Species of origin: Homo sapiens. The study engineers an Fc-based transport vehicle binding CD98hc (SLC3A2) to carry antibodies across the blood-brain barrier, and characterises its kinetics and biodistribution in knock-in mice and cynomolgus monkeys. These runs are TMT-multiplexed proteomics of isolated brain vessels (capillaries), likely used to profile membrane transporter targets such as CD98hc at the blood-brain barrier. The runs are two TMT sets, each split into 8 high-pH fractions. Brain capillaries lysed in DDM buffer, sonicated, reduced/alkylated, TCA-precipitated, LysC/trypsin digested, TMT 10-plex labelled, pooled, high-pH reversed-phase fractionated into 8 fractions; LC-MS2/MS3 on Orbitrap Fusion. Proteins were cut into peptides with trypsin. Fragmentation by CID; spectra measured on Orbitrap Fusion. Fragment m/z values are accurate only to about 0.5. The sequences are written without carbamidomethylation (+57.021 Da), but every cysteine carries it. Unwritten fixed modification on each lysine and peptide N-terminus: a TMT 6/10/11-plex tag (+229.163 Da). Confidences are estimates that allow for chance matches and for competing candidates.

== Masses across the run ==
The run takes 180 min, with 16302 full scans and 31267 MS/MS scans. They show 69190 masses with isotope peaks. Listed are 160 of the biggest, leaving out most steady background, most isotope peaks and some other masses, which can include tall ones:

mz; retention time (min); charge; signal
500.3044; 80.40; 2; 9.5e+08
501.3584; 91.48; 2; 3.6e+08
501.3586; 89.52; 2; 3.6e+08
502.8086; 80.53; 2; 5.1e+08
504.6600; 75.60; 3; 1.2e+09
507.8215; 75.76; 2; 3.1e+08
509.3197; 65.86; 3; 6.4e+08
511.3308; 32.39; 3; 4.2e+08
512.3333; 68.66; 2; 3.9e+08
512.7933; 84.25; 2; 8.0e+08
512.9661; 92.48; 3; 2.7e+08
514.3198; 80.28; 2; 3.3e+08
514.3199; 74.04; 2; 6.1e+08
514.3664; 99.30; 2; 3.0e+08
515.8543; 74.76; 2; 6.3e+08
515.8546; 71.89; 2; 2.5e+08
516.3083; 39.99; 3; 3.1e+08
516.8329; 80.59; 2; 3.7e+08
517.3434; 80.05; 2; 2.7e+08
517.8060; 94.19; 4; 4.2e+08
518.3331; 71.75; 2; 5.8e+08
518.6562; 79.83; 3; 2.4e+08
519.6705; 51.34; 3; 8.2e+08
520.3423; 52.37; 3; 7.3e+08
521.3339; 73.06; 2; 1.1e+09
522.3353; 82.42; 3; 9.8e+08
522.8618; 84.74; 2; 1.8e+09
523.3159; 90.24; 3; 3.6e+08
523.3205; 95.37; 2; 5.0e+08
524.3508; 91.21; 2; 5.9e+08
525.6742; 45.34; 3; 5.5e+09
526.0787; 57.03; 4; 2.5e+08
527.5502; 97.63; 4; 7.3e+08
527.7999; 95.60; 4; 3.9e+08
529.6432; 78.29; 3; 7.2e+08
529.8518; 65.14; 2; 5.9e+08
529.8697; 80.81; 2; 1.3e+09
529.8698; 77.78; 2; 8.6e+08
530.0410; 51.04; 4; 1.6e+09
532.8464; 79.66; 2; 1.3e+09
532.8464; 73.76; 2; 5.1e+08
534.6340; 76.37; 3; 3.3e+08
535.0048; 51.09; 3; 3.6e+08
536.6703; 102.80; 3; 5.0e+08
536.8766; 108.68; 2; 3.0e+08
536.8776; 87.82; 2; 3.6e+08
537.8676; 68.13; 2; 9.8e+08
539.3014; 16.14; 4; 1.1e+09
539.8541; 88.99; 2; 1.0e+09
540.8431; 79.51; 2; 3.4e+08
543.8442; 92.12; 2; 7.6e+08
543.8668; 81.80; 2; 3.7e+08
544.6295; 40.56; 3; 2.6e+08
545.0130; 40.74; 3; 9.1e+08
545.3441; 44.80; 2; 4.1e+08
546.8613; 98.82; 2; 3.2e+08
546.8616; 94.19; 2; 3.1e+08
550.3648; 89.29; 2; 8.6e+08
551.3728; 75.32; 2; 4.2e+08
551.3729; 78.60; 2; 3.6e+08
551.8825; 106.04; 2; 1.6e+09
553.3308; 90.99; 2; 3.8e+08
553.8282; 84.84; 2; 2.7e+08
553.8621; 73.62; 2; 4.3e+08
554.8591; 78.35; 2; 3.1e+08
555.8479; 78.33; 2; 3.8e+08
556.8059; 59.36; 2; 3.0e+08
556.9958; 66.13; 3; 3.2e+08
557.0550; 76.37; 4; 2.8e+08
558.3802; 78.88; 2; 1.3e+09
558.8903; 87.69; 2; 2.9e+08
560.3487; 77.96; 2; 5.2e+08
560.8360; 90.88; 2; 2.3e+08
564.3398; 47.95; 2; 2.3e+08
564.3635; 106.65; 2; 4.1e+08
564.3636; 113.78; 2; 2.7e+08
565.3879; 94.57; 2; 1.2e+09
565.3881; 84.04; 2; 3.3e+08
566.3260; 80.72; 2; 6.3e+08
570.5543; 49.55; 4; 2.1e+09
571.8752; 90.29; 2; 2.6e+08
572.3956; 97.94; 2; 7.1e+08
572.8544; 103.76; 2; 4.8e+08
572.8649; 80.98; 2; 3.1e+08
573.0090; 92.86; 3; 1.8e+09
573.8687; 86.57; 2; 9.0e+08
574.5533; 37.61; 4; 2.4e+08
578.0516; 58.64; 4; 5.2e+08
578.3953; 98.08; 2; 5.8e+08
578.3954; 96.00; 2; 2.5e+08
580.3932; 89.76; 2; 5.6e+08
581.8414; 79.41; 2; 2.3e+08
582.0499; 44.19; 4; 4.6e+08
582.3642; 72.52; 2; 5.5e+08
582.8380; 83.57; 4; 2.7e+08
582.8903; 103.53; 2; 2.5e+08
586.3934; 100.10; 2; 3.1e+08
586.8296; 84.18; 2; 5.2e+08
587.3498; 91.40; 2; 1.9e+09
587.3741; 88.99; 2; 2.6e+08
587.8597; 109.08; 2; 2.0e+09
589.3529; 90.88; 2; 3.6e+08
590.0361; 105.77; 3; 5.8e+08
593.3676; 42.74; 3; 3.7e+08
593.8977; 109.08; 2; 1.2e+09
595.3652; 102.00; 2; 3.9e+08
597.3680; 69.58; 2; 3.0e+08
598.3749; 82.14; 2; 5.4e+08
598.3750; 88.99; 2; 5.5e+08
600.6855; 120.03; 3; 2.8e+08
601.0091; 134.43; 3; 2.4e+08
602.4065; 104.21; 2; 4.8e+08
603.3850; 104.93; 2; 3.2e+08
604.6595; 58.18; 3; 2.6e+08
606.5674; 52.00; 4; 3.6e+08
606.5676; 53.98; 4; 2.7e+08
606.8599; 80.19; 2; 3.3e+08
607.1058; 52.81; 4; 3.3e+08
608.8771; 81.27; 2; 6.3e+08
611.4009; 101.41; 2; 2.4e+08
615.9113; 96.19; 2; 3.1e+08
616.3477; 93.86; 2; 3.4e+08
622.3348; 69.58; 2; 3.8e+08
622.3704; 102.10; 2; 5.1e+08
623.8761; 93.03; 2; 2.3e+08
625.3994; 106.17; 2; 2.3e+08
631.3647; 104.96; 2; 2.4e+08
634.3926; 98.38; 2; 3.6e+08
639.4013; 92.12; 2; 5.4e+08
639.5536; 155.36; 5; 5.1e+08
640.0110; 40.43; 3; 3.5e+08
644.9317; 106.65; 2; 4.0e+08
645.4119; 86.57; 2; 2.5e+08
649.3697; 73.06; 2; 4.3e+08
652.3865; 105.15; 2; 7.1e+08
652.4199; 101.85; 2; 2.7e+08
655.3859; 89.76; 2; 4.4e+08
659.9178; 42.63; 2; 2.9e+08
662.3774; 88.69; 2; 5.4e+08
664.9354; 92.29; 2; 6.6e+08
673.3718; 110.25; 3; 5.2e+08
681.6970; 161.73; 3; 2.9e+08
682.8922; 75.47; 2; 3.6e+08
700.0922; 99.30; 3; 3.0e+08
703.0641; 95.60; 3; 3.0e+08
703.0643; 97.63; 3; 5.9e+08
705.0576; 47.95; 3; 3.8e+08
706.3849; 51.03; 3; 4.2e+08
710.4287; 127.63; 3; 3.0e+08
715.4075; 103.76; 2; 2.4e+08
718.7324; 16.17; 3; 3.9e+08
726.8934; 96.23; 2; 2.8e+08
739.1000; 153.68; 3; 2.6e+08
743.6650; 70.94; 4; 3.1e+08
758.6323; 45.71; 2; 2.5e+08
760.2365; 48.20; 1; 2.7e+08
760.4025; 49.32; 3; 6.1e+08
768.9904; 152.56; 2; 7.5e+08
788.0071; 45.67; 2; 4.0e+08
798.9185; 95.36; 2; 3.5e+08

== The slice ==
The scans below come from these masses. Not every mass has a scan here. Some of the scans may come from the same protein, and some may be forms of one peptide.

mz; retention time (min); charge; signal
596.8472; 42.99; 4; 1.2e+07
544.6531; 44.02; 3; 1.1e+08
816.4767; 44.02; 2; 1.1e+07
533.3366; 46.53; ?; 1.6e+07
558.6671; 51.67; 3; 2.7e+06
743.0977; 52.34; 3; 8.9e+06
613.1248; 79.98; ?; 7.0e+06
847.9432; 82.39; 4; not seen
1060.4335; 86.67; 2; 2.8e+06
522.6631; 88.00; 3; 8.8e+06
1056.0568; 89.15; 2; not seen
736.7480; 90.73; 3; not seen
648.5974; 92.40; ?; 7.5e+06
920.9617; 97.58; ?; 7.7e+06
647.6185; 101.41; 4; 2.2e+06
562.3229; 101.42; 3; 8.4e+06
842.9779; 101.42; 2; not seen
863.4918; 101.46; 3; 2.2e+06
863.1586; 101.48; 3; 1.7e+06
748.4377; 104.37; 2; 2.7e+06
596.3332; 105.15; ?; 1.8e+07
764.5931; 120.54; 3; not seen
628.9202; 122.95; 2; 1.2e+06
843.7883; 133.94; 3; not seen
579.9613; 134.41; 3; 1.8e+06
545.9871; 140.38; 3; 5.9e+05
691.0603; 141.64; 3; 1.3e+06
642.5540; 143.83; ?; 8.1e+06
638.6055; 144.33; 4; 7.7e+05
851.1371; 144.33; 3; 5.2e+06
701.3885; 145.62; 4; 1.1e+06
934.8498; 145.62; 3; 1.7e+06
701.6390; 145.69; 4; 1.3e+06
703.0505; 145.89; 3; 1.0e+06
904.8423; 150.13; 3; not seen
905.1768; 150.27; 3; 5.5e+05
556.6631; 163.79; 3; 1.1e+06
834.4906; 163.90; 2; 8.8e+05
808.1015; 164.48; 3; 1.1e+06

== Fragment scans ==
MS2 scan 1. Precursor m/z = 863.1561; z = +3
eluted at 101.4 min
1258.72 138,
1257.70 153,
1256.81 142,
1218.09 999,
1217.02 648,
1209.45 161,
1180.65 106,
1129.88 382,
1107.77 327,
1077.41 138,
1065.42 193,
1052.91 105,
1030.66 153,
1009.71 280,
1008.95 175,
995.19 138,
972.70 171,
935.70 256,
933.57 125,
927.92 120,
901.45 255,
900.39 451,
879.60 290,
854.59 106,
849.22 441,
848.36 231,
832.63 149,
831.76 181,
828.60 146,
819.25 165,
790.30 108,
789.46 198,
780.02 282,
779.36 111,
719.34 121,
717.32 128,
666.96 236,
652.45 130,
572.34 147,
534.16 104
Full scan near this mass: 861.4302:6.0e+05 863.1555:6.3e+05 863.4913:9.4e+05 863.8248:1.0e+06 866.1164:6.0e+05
Matches:
- TQLFLTNQRPEIQPTTNK (prob. 90%)
Fragment assignments:
- 572.34: b3
- 719.34: b4
- 779.36: b11^2
- 789.46: y5
- 790.30: y5 M+1
- 900.39: b13^2
- 933.57: b6
- 1008.95: y15^2
- 1030.66: y7
- 1065.42: y16^2
- 1256.81: y9

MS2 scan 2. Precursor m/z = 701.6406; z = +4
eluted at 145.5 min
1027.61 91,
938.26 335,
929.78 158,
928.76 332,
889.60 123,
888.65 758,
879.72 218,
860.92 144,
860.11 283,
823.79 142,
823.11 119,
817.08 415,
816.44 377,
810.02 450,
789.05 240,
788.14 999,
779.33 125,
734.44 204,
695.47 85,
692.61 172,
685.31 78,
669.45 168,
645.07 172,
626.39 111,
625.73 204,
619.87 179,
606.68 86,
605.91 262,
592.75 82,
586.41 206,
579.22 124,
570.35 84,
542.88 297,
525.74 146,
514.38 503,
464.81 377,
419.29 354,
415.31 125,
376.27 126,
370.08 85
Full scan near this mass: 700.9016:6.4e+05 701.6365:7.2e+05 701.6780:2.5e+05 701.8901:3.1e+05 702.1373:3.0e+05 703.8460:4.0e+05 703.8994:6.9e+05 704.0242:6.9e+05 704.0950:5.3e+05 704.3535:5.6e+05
Matches:
- TPQICVVGSGPAGFYTAQHLLK at M+1 (prob. 90%)
Fragment assignments:
- 376.27: y1
- 669.45: b4
- 788.14: y12^2
- 816.44: y13^2
- 860.11: y14^2
- 888.65: y15^2
- 928.76: b6
- 929.78: b6 M+1
- 938.26: y16^2
- 1027.61: b7

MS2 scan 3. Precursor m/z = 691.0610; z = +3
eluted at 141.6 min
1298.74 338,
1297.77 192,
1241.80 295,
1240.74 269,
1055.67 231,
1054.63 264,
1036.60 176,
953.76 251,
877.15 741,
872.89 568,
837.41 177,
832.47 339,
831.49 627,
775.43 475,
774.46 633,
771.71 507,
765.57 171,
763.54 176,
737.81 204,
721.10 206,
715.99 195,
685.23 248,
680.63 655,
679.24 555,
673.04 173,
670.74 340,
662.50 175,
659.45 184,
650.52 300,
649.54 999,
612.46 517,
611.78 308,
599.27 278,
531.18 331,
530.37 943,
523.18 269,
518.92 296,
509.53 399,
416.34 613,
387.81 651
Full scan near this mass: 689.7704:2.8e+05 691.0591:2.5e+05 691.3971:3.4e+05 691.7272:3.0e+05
Matches:
- QQLPVGTTWGPFPGK (prob. 90%)
Fragment assignments:
- 387.81: y5^2
- 509.53: y7^2
- 518.92: b8-H2O^2
- 530.37: y3
- 531.18: y3 M+1
- 599.27: b3
- 649.54: b10^2
- 659.45: y4-H2O
- 685.23: precursor-H2O^3
- 771.71: b12^2
- 774.46: y5
- 831.49: y6
- 832.47: y6 M+1
- 1036.60: b8-H2O
- 1054.63: b8
- 1240.74: b9
- 1297.77: b10

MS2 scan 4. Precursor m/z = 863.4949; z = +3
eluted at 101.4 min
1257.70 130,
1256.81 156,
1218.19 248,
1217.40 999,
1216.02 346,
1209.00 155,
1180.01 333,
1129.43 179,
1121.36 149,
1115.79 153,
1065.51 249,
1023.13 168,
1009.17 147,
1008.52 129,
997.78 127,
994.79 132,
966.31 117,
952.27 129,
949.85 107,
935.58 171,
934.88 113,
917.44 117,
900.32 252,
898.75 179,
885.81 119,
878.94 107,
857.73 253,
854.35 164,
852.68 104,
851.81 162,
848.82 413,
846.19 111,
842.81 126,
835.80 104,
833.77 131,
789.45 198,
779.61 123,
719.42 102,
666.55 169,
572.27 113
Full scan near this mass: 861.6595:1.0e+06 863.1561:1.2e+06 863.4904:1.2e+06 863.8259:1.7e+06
Matches:
- TQLFLTNQRPEIQPTTNK at M+1 (prob. 98%)
Fragment assignments:
- 572.27: b3
- 666.55: b9^2
- 719.42: b4
- 779.61: b11^2
- 789.45: y5
- 878.94: y13^2
- 917.44: y6
- 934.88: y14^2
- 1008.52: y15^2
- 1065.51: y16^2
- 1129.43: y17^2
- 1256.81: y9
- 1257.70: y9 M+1

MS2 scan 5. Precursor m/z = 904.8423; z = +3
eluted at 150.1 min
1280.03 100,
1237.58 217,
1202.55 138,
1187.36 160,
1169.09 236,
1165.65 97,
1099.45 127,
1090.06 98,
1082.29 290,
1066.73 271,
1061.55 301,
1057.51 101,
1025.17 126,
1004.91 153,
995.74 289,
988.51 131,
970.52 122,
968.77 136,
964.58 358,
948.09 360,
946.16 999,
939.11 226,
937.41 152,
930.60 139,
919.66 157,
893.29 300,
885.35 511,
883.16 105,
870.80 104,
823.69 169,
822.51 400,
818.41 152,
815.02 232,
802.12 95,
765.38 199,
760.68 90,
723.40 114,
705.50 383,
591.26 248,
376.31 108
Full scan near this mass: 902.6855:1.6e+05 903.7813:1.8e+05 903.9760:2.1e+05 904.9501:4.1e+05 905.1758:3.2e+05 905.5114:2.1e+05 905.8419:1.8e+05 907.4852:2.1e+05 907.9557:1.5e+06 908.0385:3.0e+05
Matches:
- VTVHGVPGPEPFTVFTINGGTK (prob. 99%)
Fragment assignments:
- 376.31: y1
- 591.26: y4
- 705.50: y5
- 723.40: b5
- 815.02: b14-H2O^2
- 818.41: y6
- 822.51: b6
- 823.69: b6 M+1
- 919.66: y7 or b7
- 939.11: b16-H2O^2
- 946.16: y16^2
- 948.09: b16^2
- 995.74: y17^2 or b17-H2O^2
- 1004.91: b17^2
- 1061.55: b18^2
- 1066.73: y8
- 1090.06: b19^2
- 1165.65: y9
- 1169.09: b21^2
- 1202.55: b10

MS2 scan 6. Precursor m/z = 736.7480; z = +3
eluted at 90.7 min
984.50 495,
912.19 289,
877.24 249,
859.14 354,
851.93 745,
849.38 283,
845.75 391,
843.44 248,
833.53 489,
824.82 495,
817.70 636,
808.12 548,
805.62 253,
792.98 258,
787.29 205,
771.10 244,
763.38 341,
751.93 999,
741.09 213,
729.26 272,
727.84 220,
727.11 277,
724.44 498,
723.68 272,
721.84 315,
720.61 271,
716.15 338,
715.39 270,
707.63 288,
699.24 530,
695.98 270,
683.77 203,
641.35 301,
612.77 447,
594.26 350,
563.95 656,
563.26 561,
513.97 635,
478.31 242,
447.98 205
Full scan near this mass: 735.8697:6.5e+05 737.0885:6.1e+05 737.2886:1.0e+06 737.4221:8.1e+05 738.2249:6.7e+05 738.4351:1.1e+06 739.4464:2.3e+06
Matches:
- KPSIAAVVGSMDAHPNR (prob. 99%)
Fragment assignments:
- 478.31: b5^2
- 513.97: b6^2
- 594.26: y5
- 612.77: b8^2
- 641.35: b9^2
- 763.38: y15^2
- 808.12: b12^2
- 843.44: b13^2
- 912.19: b14^2
- 984.50: y9

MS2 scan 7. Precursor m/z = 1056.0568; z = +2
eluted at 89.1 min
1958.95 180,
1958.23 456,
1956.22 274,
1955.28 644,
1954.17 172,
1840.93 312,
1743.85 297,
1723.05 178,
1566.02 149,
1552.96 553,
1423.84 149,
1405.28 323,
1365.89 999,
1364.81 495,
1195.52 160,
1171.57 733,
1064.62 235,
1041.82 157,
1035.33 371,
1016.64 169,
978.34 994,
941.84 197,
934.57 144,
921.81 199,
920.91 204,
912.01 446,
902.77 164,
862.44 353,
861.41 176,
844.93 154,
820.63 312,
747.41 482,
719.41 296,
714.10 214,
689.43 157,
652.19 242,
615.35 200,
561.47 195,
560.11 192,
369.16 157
Matches:
- CKPGFFNLESSNPR (prob. 99%)
Fragment assignments:
- 369.16: y3-NH3
- 560.11: y5
- 689.43: y6
- 719.41: a2
- 747.41: b2
- 861.41: y13^2
- 1195.52: b6
- 1364.81: y12

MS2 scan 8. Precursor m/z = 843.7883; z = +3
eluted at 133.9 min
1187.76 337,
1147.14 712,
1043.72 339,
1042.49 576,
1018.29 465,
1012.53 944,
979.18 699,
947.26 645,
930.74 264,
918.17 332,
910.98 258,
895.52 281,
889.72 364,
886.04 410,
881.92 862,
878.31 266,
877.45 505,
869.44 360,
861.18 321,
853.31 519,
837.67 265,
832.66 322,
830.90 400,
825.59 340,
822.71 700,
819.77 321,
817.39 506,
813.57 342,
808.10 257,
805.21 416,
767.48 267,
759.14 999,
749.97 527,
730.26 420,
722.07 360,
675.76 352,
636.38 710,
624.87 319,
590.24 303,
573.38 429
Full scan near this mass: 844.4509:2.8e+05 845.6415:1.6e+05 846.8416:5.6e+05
Matches:
- MVIPGGIDVHTHFQMPYK at M+1 (prob. 90%)
Fragment assignments:
- 573.38: b3
- 624.87: b10^2
- 636.38: y3
- 675.76: b11^2
- 759.14: y10^2
- 767.48: y4
- 817.39: b13^2
- 837.67: precursor-H2O^3
- 877.45: y5-H2O
- 878.31: y5-H2O M+1
- 881.92: b14^2
- 895.52: y5
- 947.26: b15^2
- 1012.53: b8
- 1042.49: y6

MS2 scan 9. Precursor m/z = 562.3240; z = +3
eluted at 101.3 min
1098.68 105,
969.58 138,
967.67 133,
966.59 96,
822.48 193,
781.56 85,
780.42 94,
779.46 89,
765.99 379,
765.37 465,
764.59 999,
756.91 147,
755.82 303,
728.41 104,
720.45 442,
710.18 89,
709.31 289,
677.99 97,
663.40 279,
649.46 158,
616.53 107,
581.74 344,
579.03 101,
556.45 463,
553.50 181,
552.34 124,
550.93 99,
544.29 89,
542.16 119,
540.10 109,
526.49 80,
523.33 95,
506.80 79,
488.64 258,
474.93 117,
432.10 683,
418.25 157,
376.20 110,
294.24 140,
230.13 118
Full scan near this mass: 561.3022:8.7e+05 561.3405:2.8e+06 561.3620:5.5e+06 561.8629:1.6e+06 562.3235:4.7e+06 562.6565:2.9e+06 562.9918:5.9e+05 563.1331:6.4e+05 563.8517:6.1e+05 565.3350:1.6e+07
Matches:
- KFEIWYNAR (prob. 99%)
Fragment assignments:
- 294.24: b1^2
- 432.10: b3^2
- 488.64: b4^2
- 523.33: y4
- 556.45: precursor-H2O^3
- 581.74: b5^2
- 663.40: b6^2
- 709.31: y5
- 710.18: y5 M+1
- 720.45: b7^2
- 755.82: b8^2
- 822.48: y6
- 1098.68: y8

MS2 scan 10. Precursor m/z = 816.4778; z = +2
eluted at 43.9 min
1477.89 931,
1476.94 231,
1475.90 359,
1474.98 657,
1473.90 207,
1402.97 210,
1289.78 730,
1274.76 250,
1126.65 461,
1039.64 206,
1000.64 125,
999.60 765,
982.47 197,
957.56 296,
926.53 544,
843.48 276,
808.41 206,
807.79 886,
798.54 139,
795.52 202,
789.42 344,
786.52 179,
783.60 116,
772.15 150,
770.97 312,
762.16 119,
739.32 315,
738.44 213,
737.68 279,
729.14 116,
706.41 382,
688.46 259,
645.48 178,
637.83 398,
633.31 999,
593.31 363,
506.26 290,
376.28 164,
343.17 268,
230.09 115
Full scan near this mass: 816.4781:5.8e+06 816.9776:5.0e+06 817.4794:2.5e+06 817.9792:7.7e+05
Matches:
- LYSIHRPCK (prob. 99%)
Fragment assignments:
- 343.17: b1
- 376.28: y1
- 506.26: b2
- 593.31: b3
- 633.31: y3
- 645.48: y8^2
- 688.46: b4-H2O
- 706.41: b4
- 789.42: y4
- 807.79: precursor-H2O^2
- 808.41: precursor-NH3^2
- 843.48: b5
- 926.53: y5
- 982.47: b6-NH3
- 999.60: b6
- 1000.64: b6 M+1
- 1039.64: y6
- 1126.65: y7
- 1289.78: y8

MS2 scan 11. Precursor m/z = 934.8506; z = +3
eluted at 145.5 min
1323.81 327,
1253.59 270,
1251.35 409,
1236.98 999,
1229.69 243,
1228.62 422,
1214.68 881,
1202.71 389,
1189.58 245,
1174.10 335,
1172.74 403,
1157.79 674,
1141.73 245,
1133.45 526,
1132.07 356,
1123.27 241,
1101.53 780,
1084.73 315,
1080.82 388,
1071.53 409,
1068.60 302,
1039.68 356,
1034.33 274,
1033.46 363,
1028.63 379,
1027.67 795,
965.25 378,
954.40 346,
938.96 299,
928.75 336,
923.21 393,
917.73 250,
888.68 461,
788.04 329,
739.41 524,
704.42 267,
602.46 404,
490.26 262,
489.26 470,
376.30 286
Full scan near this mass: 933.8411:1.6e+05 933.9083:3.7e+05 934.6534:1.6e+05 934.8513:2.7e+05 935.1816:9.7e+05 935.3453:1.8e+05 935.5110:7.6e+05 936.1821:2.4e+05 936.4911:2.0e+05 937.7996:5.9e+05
Matches:
- TPQICVVGSGPAGFYTAQHLLK (prob. 99%)
Fragment assignments:
- 376.30: y1
- 489.26: y2
- 602.46: y3
- 739.41: y4 or y11^2
- 788.04: y12^2
- 888.68: y15^2
- 1027.67: b7
- 1028.63: b7 M+1
- 1039.68: y7
- 1084.73: b8
- 1101.53: b19^2
- 1157.79: b20^2
- 1202.71: y8
- 1228.62: b10
- 1229.69: b10 M+1
- 1236.98: y21^2

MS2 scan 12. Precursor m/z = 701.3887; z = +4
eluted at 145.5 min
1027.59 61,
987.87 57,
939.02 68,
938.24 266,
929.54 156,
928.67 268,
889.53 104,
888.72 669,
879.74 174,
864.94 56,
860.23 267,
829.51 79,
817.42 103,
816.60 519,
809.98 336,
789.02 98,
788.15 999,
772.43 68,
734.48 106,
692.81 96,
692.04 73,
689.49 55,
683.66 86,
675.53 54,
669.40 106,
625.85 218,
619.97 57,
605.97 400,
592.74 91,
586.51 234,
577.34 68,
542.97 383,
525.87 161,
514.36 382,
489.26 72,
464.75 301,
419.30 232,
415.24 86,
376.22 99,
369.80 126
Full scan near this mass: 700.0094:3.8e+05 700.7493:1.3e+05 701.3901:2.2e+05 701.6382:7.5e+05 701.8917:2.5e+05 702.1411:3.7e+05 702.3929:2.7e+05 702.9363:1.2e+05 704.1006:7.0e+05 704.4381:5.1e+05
The same neutral mass as scan 11, in a different charge state and at about the same time. Shared peaks include scan 11's b7, y1, y2, y12^2 and y15^2.
Matches:
- TPQICVVGSGPAGFYTAQHLLK (prob. 99%)
Fragment assignments:
- 376.22: y1
- 415.24: b5^2
- 464.75: b6^2
- 489.26: y2
- 514.36: b7^2
- 525.87: y12^3
- 542.97: b8^2
- 625.85: y16^3
- 669.40: b4
- 675.53: y9^2
- 788.15: y12^2
- 816.60: y13^2
- 829.51: b5
- 860.23: y14^2
- 888.72: y15^2
- 928.67: b6
- 929.54: b6 M+1
- 938.24: y16^2
- 987.87: y17^2
- 1027.59: b7

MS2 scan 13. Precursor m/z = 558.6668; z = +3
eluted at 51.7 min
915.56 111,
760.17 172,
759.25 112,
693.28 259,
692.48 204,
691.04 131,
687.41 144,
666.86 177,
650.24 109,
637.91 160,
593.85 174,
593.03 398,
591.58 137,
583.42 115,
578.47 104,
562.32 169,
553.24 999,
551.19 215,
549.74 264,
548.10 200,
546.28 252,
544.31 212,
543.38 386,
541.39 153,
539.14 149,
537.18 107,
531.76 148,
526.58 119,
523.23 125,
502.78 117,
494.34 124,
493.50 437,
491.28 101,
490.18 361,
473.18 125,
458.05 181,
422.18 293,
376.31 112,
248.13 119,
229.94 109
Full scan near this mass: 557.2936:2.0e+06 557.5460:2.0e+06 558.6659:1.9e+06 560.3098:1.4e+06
Matches:
- RCALLAAQANK (prob. 60%)
Fragment assignments:
- 376.31: y1
- 422.18: b5^2
- 458.05: b6^2
- 473.18: y2-NH3 or y7^2
- 490.18: y2
- 491.28: y2 M+1
- 493.50: b7^2
- 543.38: y3-H2O
- 546.28: b2
- 593.03: b9^2
- 650.24: b10^2
- 760.17: y5

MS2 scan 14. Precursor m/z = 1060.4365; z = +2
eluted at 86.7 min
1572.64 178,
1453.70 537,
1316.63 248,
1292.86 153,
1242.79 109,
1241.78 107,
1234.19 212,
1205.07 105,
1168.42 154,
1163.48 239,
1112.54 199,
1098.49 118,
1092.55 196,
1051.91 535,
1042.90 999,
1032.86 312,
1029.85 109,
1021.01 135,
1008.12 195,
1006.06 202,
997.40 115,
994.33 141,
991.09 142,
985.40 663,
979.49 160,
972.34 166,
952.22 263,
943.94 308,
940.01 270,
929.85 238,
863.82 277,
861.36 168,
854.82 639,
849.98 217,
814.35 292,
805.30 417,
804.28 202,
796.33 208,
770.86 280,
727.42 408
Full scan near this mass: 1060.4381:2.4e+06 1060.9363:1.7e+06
Matches:
- GCTPCFCFGHSSVCTN (prob. 99%)
Fragment assignments:
- 727.42: b10^2
- 770.86: b11^2
- 804.28: y7
- 805.30: b5
- 814.35: b12^2
- 861.36: y8
- 943.94: b14^2
- 952.22: b6
- 1112.54: b7
- 1168.42: y10
- 1316.63: b9
- 1453.70: b10
- 1572.64: y13

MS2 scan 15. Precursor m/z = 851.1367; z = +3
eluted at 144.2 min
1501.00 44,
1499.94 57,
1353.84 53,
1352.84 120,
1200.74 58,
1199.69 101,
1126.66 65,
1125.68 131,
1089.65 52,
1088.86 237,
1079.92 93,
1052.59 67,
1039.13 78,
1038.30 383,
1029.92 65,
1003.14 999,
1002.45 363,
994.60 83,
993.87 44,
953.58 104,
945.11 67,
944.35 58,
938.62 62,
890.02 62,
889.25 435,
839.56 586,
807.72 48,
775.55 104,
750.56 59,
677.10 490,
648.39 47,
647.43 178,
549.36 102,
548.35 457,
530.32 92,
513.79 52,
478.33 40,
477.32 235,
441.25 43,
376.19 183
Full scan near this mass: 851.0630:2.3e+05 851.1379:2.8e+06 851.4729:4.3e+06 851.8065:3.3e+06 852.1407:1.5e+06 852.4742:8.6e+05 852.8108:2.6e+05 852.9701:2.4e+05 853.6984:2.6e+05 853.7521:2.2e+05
Matches:
- LGVNNNQGVNIFNYQVATK (prob. 99%)
Fragment assignments:
- 376.19: y1
- 477.32: y2
- 478.33: y2 M+1
- 513.79: b8^2
- 530.32: y3-H2O
- 548.35: y3
- 549.36: y3 M+1
- 647.43: y4
- 648.39: y4 M+1
- 677.10: b11^2
- 750.56: b12^2
- 775.55: y5
- 807.72: b13^2
- 889.25: b14^2
- 938.62: y6
- 1002.45: b16^2
- 1038.30: b17^2
- 1052.59: y7
- 1079.92: b18-H2O^2 or b18-NH3^2
- 1088.86: b18^2
- 1125.68: b9
- 1126.66: b9 M+1
- 1199.69: y8
- 1200.74: y8 M+1
- 1352.84: b11
- 1353.84: b11 M+1
- 1499.94: b12
- 1501.00: b12 M+1

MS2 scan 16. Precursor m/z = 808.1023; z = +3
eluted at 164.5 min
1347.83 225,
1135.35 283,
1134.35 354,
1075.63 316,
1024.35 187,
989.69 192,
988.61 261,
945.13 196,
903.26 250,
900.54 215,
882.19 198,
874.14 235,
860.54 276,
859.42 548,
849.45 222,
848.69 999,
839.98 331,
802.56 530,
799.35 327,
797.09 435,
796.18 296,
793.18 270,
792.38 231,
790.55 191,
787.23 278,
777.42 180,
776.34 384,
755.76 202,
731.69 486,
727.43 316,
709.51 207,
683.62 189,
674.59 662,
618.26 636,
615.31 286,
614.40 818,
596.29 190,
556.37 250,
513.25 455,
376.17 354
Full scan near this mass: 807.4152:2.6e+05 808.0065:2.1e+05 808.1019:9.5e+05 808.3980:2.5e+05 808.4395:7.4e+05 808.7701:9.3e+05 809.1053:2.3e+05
Matches:
- LCDIQFNNLSNFITHK (prob. 99%)
Fragment assignments:
- 376.17: y1
- 513.25: y2
- 614.40: y3
- 615.31: y3 M+1
- 618.26: b3
- 674.59: b9^2
- 727.43: y4
- 848.69: b12^2
- 859.42: b5
- 860.54: b5 M+1
- 903.26: y13^2
- 988.61: y6
- 989.69: y6 M+1
- 1024.35: b15^2
- 1075.63: y7
- 1347.83: b9

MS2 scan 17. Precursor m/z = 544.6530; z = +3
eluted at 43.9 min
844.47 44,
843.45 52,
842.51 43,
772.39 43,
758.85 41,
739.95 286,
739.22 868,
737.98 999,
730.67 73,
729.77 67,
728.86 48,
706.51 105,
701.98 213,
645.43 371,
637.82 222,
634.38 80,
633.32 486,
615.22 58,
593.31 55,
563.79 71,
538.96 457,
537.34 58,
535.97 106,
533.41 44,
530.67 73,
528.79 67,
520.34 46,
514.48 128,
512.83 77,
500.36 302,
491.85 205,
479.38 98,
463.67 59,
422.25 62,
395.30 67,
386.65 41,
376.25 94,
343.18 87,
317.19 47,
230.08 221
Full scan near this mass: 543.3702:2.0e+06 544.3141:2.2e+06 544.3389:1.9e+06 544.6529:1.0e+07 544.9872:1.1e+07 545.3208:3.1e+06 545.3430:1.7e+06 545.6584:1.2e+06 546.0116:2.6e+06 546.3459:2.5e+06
Same neutral mass as scan 10, in a different charge state and at about the same time. Shared peaks include scan 10's b1, b3, b4, b5, y1, y3 and y8^2.
Matches:
- LYSIHRPCK (prob. 99%)
Fragment assignments:
- 317.19: y3^2
- 343.18: b1
- 376.25: y1
- 395.30: y4^2
- 422.25: b5^2
- 463.67: y5^2
- 500.36: b6^2
- 520.34: y6^2
- 538.96: precursor-H2O^3
- 563.79: y7^2
- 593.31: b3
- 633.32: y3
- 634.38: y3 M+1
- 645.43: y8^2
- 706.51: b4
- 772.39: y4-NH3
- 843.45: b5

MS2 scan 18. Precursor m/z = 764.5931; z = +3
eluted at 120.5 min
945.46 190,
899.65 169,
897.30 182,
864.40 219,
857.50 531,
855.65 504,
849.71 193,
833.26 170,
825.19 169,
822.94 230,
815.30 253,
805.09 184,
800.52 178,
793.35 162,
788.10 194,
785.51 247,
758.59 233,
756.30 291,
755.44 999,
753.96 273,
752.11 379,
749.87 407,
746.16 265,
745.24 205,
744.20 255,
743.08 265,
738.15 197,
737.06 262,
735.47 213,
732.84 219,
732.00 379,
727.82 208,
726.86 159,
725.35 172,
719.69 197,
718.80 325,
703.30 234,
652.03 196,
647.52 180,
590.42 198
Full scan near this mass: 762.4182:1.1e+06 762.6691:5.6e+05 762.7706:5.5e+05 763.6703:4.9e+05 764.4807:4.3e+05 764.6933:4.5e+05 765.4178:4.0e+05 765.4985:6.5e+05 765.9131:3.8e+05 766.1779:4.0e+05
Matches: no confident match

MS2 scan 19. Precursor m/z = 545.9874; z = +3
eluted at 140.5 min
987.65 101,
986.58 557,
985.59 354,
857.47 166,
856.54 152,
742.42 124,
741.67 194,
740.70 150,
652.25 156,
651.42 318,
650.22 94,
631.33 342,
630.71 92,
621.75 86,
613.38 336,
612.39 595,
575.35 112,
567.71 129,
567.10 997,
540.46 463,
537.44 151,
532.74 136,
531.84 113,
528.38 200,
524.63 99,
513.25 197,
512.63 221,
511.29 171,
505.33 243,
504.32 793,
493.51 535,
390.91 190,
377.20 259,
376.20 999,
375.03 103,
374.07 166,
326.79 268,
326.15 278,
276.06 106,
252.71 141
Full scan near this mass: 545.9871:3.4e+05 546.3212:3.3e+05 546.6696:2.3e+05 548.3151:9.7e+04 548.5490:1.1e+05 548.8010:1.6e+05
Matches:
- PALTPFEFQK (prob. 99%)
Fragment assignments:
- 252.71: y2^2
- 326.15: y3^2
- 376.20: y1
- 377.20: y1 M+1
- 390.91: y4^2
- 493.51: b7^2
- 504.32: y2
- 505.33: y2 M+1
- 511.29: b3
- 512.63: y6^2
- 567.10: b8^2
- 612.39: b4
- 631.33: b9^2
- 651.42: y3
- 652.25: y3 M+1
- 856.54: b6
- 985.59: b7

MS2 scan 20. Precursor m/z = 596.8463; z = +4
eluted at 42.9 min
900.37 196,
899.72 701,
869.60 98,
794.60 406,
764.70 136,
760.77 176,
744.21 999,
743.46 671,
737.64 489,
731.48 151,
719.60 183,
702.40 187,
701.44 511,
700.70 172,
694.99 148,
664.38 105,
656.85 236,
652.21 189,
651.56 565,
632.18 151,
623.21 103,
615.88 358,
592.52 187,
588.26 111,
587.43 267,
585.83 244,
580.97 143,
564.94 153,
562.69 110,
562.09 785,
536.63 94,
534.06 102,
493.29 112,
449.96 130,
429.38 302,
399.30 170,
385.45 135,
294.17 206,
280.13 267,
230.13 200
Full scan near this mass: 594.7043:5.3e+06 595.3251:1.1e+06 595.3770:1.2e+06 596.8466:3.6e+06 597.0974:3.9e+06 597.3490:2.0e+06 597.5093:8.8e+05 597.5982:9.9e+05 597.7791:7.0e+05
Matches:
- KPLTSSSAAPQ[Deamidated]RPISTQR (prob. 70%)
- KPLTSSSAAPQRPISTQ[Deamidated]R (prob. 20%)
The site of the modification is ambiguous.
Fragment assignments for the leading candidate:
- 399.30: b3^2
- 429.38: y7^2
- 449.96: b4^2
- 493.29: b5^2
- 562.09: b12^3
- 587.43: b1
- 588.26: b1 M+1
- 592.52: precursor-H2O^4
- 615.88: b8^2
- 632.18: b14^3
- 651.56: b9^2
- 656.85: y12^2
- 694.99: b16^3
- 700.70: y13^2
- 701.44: y6
- 702.40: y6 M+1
- 737.64: b17^3
- 744.21: y14^2
- 764.70: b11^2
- 794.60: y15^2
- 899.72: y17^2

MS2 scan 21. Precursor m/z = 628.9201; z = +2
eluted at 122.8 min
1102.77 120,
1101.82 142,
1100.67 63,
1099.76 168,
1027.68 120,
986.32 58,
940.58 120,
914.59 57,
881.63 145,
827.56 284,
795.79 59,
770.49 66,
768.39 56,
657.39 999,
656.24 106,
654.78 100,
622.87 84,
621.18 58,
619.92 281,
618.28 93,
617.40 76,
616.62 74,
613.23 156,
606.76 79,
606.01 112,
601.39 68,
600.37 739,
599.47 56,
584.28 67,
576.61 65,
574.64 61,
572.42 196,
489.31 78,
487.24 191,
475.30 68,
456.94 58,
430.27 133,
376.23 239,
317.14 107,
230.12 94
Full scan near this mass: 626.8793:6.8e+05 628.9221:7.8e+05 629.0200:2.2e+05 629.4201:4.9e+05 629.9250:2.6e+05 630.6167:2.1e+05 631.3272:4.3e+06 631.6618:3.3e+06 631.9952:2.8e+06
Matches:
- SLGLPALK (prob. 99%)
Fragment assignments:
- 317.14: b1
- 376.23: y1
- 430.27: b2
- 487.24: b3
- 489.31: y2
- 600.37: b4
- 601.39: b4 M+1
- 619.92: precursor-H2O^2
- 657.39: y4
- 768.39: b6
- 770.49: y5
- 827.56: y6
- 881.63: b7
- 940.58: y7

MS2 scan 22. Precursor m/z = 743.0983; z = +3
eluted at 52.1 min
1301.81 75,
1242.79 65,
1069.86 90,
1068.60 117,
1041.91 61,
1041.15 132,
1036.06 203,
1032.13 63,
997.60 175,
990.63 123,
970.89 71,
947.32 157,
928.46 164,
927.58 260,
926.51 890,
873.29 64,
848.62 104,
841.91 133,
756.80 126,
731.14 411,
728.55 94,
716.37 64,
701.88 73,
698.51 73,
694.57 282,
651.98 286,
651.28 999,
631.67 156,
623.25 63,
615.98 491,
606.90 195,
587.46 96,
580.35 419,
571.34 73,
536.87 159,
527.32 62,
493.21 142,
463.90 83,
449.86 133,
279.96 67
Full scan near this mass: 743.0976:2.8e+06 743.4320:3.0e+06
Matches:
- KPLTSSSAAPQRPISTQ (prob. 99%)
Fragment assignments:
- 449.86: b4^2
- 463.90: y8^2
- 493.21: b5^2
- 527.32: y5-H2O
- 536.87: b6^2
- 580.35: b7^2
- 587.46: b1
- 606.90: b8-H2O^2
- 615.98: b8^2
- 651.28: b9^2
- 694.57: b16^3
- 716.37: y14^2
- 841.91: b12^2
- 926.51: y8
- 927.58: y8 M+1
- 947.32: b14^2
- 990.63: b15^2
- 997.60: y9
- 1032.13: b16-H2O^2
- 1041.15: b16^2
- 1068.60: y10
- 1242.79: y12
- 1301.81: b9

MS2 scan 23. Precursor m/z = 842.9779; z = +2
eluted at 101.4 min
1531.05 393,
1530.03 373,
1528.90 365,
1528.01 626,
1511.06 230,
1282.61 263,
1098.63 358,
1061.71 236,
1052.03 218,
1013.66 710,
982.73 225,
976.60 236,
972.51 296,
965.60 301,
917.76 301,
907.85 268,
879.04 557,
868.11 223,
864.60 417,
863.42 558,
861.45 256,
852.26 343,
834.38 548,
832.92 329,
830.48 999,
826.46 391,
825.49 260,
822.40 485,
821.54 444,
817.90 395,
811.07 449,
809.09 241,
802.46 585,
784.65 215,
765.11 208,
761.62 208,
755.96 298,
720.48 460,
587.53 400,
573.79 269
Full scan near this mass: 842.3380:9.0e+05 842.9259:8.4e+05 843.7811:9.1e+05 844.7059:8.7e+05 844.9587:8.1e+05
Same neutral mass as scan 9, at another charge and at about the same time. The peaks in common include scan 9's b7^2, b8^2, y6 and y8.
Matches:
- KFEIWYNAR (prob. 95%)
Fragment assignments:
- 587.53: b1
- 720.48: b7^2
- 755.96: b8^2
- 822.40: y6
- 834.38: precursor-H2O^2
- 863.42: b3
- 976.60: b4
- 1098.63: y8
- 1511.06: b8

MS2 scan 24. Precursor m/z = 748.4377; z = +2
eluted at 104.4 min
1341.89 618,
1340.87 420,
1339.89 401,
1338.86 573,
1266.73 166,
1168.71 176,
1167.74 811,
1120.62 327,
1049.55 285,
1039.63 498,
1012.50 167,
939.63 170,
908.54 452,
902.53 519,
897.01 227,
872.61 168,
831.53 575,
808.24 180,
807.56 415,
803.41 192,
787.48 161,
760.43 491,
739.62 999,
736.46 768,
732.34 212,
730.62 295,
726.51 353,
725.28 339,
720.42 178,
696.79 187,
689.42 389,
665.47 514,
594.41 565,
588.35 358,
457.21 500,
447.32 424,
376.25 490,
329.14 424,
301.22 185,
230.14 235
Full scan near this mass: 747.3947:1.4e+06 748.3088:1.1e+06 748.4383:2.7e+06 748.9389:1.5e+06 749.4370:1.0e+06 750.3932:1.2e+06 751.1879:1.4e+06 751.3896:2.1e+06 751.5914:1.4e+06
Matches:
- VQMTAAAFAK (prob. 99%)
Fragment assignments:
- 301.22: a1
- 329.14: b1
- 376.25: y1
- 447.32: y2
- 457.21: b2
- 588.35: b3
- 594.41: y3
- 665.47: y4
- 689.42: b4
- 736.46: y5
- 739.62: precursor-H2O^2
- 760.43: b5
- 803.41: a6
- 807.56: y6
- 831.53: b6
- 902.53: b7
- 908.54: y7
- 1039.63: y8
- 1049.55: b8
- 1120.62: b9
- 1167.74: y9
- 1168.71: y9 M+1

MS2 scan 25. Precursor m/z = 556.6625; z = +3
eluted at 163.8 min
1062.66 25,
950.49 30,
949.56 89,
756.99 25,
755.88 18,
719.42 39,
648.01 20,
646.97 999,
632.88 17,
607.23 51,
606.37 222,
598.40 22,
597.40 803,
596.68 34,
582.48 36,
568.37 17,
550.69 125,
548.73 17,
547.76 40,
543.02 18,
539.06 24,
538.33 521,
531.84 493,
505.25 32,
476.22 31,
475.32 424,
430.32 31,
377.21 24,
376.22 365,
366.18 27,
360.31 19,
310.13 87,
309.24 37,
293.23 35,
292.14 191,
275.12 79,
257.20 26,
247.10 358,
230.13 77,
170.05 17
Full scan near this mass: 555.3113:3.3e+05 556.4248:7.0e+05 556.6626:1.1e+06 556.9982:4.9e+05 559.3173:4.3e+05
Matches:
- TAIESFALMVK (prob. 90%)
Fragment assignments:
- 366.18: b5^2
- 376.22: y1
- 377.21: y1 M+1
- 475.32: y2
- 476.22: y2 M+1
- 531.84: b8^2
- 550.69: precursor-H2O^3
- 597.40: b9^2
- 606.37: y3
- 607.23: y3 M+1
- 646.97: b10^2
- 719.42: y4
- 949.56: b7
- 950.49: b7 M+1
- 1062.66: b8

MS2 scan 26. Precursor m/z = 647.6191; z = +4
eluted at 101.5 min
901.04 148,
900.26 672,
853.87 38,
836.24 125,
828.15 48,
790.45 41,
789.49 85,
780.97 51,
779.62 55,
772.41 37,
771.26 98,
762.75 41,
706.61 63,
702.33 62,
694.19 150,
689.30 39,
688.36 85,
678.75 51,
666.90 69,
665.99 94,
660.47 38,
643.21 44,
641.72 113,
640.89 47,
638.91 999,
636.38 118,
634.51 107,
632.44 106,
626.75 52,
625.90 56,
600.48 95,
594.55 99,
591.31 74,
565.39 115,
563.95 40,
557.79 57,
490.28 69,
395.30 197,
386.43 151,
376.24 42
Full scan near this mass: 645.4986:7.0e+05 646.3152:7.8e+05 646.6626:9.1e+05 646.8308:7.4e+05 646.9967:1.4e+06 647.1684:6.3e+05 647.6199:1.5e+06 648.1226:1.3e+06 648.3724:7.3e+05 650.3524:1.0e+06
Same neutral mass as scan 1, in a different charge state and at about the same time. Shared peaks include scan 1's b11^2, b13^2 and y5.
Matches:
- TQLFLTNQRPEIQPTTNK (prob. 99%)
Fragment assignments:
- 376.24: y1
- 395.30: y5^2
- 490.28: y2
- 591.31: y3
- 702.33: b4-NH3
- 779.62: b11^2
- 789.49: y5
- 790.45: y5 M+1
- 828.15: y12^2
- 836.24: b12^2
- 900.26: b13^2

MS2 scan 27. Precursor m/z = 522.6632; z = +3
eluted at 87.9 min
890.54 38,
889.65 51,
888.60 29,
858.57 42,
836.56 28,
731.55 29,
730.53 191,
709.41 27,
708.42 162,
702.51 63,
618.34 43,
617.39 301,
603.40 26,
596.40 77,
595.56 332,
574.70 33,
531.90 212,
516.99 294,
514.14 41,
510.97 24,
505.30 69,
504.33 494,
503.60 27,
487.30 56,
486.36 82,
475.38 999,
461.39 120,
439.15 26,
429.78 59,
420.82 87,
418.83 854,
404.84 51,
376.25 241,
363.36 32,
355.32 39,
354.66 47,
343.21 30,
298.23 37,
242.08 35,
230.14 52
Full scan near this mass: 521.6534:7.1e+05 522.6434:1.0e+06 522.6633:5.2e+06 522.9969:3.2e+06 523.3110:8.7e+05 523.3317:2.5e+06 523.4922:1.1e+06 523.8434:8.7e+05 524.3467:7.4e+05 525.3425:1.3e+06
Matches:
- ARLHEILQK (prob. 90%)
Fragment assignments:
- 376.25: y1
- 418.83: b5^2
- 475.38: b6^2
- 486.36: y2-H2O
- 504.33: y2
- 505.30: y2 M+1
- 516.99: precursor-H2O^3
- 531.90: b7^2
- 595.56: b8^2
- 617.39: y3
- 618.34: y3 M+1
- 730.53: y4
- 731.55: y4 M+1
- 836.56: b5

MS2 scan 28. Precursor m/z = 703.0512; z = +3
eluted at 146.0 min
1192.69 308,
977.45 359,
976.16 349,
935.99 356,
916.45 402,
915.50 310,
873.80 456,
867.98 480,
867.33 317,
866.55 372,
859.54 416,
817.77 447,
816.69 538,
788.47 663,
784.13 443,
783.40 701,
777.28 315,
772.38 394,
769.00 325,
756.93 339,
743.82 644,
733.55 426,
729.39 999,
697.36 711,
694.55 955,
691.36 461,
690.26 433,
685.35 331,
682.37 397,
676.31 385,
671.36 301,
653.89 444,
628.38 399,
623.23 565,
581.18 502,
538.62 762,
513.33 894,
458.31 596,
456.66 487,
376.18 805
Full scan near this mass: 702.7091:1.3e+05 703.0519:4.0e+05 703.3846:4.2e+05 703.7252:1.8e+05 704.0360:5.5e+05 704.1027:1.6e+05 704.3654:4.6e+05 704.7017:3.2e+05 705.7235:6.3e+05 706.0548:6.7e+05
Matches:
- LLMQGSFSVWTDHK (prob. 99%)
Fragment assignments:
- 376.18: y1
- 513.33: y2
- 628.38: y3
- 729.39: y4
- 772.38: b5
- 859.54: b6
- 866.55: b13^2
- 915.50: y5
- 1192.69: b9

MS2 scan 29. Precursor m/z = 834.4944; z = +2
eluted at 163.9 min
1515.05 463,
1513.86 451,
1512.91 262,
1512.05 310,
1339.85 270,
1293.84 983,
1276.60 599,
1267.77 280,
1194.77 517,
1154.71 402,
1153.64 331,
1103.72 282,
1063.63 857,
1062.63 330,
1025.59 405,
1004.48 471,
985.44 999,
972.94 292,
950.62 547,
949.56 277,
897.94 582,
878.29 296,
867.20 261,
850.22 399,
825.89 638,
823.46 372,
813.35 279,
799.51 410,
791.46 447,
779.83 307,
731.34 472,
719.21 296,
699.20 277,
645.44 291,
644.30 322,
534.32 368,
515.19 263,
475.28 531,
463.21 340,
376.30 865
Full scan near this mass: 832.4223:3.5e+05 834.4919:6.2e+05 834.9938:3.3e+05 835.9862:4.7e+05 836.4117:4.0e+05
Same neutral mass as scan 25, in a different charge state and at about the same time. Shared peaks include that scan's b7, b8, y1 and y2.
Matches:
- TAIESFALMVK (prob. 99%)
Fragment assignments:
- 376.30: y1
- 475.28: y2
- 515.19: b3
- 644.30: b4
- 731.34: b5
- 878.29: b6
- 949.56: b7
- 1062.63: b8
- 1153.64: y8

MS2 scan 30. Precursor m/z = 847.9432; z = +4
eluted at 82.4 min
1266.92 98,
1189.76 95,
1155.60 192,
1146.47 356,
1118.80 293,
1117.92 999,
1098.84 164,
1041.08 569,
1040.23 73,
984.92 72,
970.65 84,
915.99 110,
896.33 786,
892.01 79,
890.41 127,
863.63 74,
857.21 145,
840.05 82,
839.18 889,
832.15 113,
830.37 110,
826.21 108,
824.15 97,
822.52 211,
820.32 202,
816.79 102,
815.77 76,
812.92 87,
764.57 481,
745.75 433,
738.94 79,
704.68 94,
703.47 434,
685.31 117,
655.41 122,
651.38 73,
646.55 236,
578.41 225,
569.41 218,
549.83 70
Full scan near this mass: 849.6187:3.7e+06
Matches:
- TVVSSPGPGSGPGPGTTSGASSPARPATPLVPCR (prob. 60%)
Fragment assignments:
- 549.83: b10^2
- 685.31: b5-H2O
- 703.47: b5
- 745.75: y23^3
- 764.57: y24^3
- 896.33: y29^3 or b19-H2O^2
- 984.92: b21^2
- 1117.92: y23^2
- 1146.47: y24^2
- 1155.60: b11
- 1189.76: y25^2
- 1266.92: y27^2

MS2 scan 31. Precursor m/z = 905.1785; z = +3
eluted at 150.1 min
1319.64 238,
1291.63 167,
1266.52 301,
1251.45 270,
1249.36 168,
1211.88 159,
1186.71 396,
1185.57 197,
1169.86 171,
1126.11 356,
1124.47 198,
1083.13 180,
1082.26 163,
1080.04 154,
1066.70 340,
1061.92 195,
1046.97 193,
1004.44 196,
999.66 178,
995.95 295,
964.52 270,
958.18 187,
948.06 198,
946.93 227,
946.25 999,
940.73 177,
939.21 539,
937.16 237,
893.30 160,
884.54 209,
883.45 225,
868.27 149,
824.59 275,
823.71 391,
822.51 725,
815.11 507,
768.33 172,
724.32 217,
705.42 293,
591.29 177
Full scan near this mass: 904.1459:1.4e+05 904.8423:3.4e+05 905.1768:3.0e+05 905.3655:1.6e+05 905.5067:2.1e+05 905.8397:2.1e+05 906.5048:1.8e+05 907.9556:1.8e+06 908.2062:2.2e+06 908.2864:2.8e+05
Matches:
- VTVHGVPGPEPFTVFTINGGTK at M+1 (prob. 65%)
Fragment assignments:
- 591.29: y4
- 705.42: y5
- 724.32: b12^2
- 815.11: b14-H2O^2
- 822.51: b6
- 823.71: b6 M+1
- 937.16: y16-H2O^2
- 939.21: b16-H2O^2
- 946.25: y16^2
- 995.95: y17^2 or b17-H2O^2
- 1004.44: b17^2
- 1061.92: b18^2
- 1066.70: y8
- 1266.52: y10

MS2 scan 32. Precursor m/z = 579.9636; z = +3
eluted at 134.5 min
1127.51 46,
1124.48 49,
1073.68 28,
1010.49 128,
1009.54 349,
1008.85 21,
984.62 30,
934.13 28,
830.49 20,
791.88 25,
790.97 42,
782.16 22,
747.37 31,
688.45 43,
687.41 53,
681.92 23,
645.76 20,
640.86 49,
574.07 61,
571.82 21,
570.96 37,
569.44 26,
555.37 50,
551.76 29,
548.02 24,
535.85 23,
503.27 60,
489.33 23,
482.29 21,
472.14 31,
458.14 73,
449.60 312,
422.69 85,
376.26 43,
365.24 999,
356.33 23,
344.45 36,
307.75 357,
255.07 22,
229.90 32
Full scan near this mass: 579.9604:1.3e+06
Matches:
- CLPFFN[Deamidated]DRPWR (prob. 99%)
Fragment assignments:
- 307.75: y4^2
- 365.24: y5^2
- 422.69: y6^2
- 458.14: y3
- 503.27: b2
- 640.86: b8^2
- 747.37: b4
- 1009.54: b6
- 1010.49: b6 M+1
- 1124.48: b7

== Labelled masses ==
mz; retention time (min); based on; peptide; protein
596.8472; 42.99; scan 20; KPLTSSSAAPQ[Deamidated]RPISTQR (site uncertain); MAPRE1
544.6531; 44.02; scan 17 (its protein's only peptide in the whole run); LYSIHRPCK; MFAP2 (rests on one peptide)
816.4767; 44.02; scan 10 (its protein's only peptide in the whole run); LYSIHRPCK; MFAP2 (rests on one peptide)
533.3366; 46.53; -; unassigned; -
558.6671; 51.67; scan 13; RCALLAAQANK (uncertain); ANKFY1, if the peptide is right
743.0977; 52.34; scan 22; KPLTSSSAAPQRPISTQ; MAPRE1
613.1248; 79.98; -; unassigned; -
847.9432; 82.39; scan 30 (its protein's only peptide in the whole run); TVVSSPGPGSGPGPGTTSGASSPARPATPLVPCR (uncertain); SGIP1, if the peptide is right (rests on one peptide)
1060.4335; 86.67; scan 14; GCTPCFCFGHSSVCTN; LAMC1
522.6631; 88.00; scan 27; ARLHEILQK; PPIP5K2
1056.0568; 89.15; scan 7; CKPGFFNLESSNPR; LAMC1
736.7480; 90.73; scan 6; KPSIAAVVGSMDAHPNR; AGO2
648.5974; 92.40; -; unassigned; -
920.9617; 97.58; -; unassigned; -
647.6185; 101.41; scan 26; TQLFLTNQRPEIQPTTNK; ZFPM2
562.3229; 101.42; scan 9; KFEIWYNAR; MCF2L
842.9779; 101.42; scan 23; KFEIWYNAR; MCF2L
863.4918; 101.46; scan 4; TQLFLTNQRPEIQPTTNK at M+1; ZFPM2
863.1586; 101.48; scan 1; TQLFLTNQRPEIQPTTNK; ZFPM2
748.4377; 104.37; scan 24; VQMTAAAFAK; PPIP5K2 (or a close relative)
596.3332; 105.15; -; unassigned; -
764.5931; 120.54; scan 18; unassigned; -
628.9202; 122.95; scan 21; SLGLPALK; ARL1
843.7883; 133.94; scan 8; MVIPGGIDVHTHFQMPYK at M+1; DPYSL3
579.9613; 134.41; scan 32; CLPFFN[Deamidated]DRPWR; LAMC1
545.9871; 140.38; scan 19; PALTPFEFQK; LAMC1
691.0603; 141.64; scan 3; QQLPVGTTWGPFPGK; ZFPM2
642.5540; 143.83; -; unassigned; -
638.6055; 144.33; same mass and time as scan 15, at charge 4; LGVNNNQGVNIFNYQVATK; ANKFY1
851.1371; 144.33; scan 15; LGVNNNQGVNIFNYQVATK; ANKFY1
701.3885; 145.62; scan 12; TPQICVVGSGPAGFYTAQHLLK; FDXR
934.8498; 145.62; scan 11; TPQICVVGSGPAGFYTAQHLLK; FDXR
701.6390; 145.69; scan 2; TPQICVVGSGPAGFYTAQHLLK at M+1; FDXR
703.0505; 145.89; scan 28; LLMQGSFSVWTDHK; MCF2L
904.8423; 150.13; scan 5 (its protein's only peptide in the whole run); VTVHGVPGPEPFTVFTINGGTK; PLCE1 (rests on one peptide)
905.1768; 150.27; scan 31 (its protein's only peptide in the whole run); VTVHGVPGPEPFTVFTINGGTK at M+1 (uncertain); PLCE1, if the peptide is right (rests on one peptide)
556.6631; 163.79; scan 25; TAIESFALMVK; MCF2L
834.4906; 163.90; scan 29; TAIESFALMVK; MCF2L
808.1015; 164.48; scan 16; LCDIQFNNLSNFITHK; ZFPM2

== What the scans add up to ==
- Scans 1, 3, 4, 16 and 26: 3 peptides of Zinc finger protein ZFPM2 (ZFPM2, Q8WW38). These scans cover residues 118-132, 445-462 and 1123-1138 of its 1151 residues.
- Scans 7, 14, 19 and 32: 4 peptides of Laminin subunit gamma-1 (LAMC1, P11047). These scans cover residues 319-329, 477-506 and 637-646 of its 1609 residues.
- Scans 9, 23, 25, 28 and 29: 3 peptides of Guanine nucleotide exchange factor DBS (MCF2L, O15068). These scans cover residues 232-242, 830-843 and 911-919 of its 1137 residues.
- Scans 20 and 22: 2 peptides of Microtubule-associated protein RP/EB family member 1 (MAPRE1, Q15691). These scans cover residues 151-168 of its 268 residues.
- Scans 24 and 27: 2 peptides of Inositol hexakisphosphate and diphosphoinositol-pentakisphosphate kinase 2 (PPIP5K2, O43314). These scans cover residues 570-579 and 621-629 of its 1243 residues. 1 of the peptides could also come from a close relative.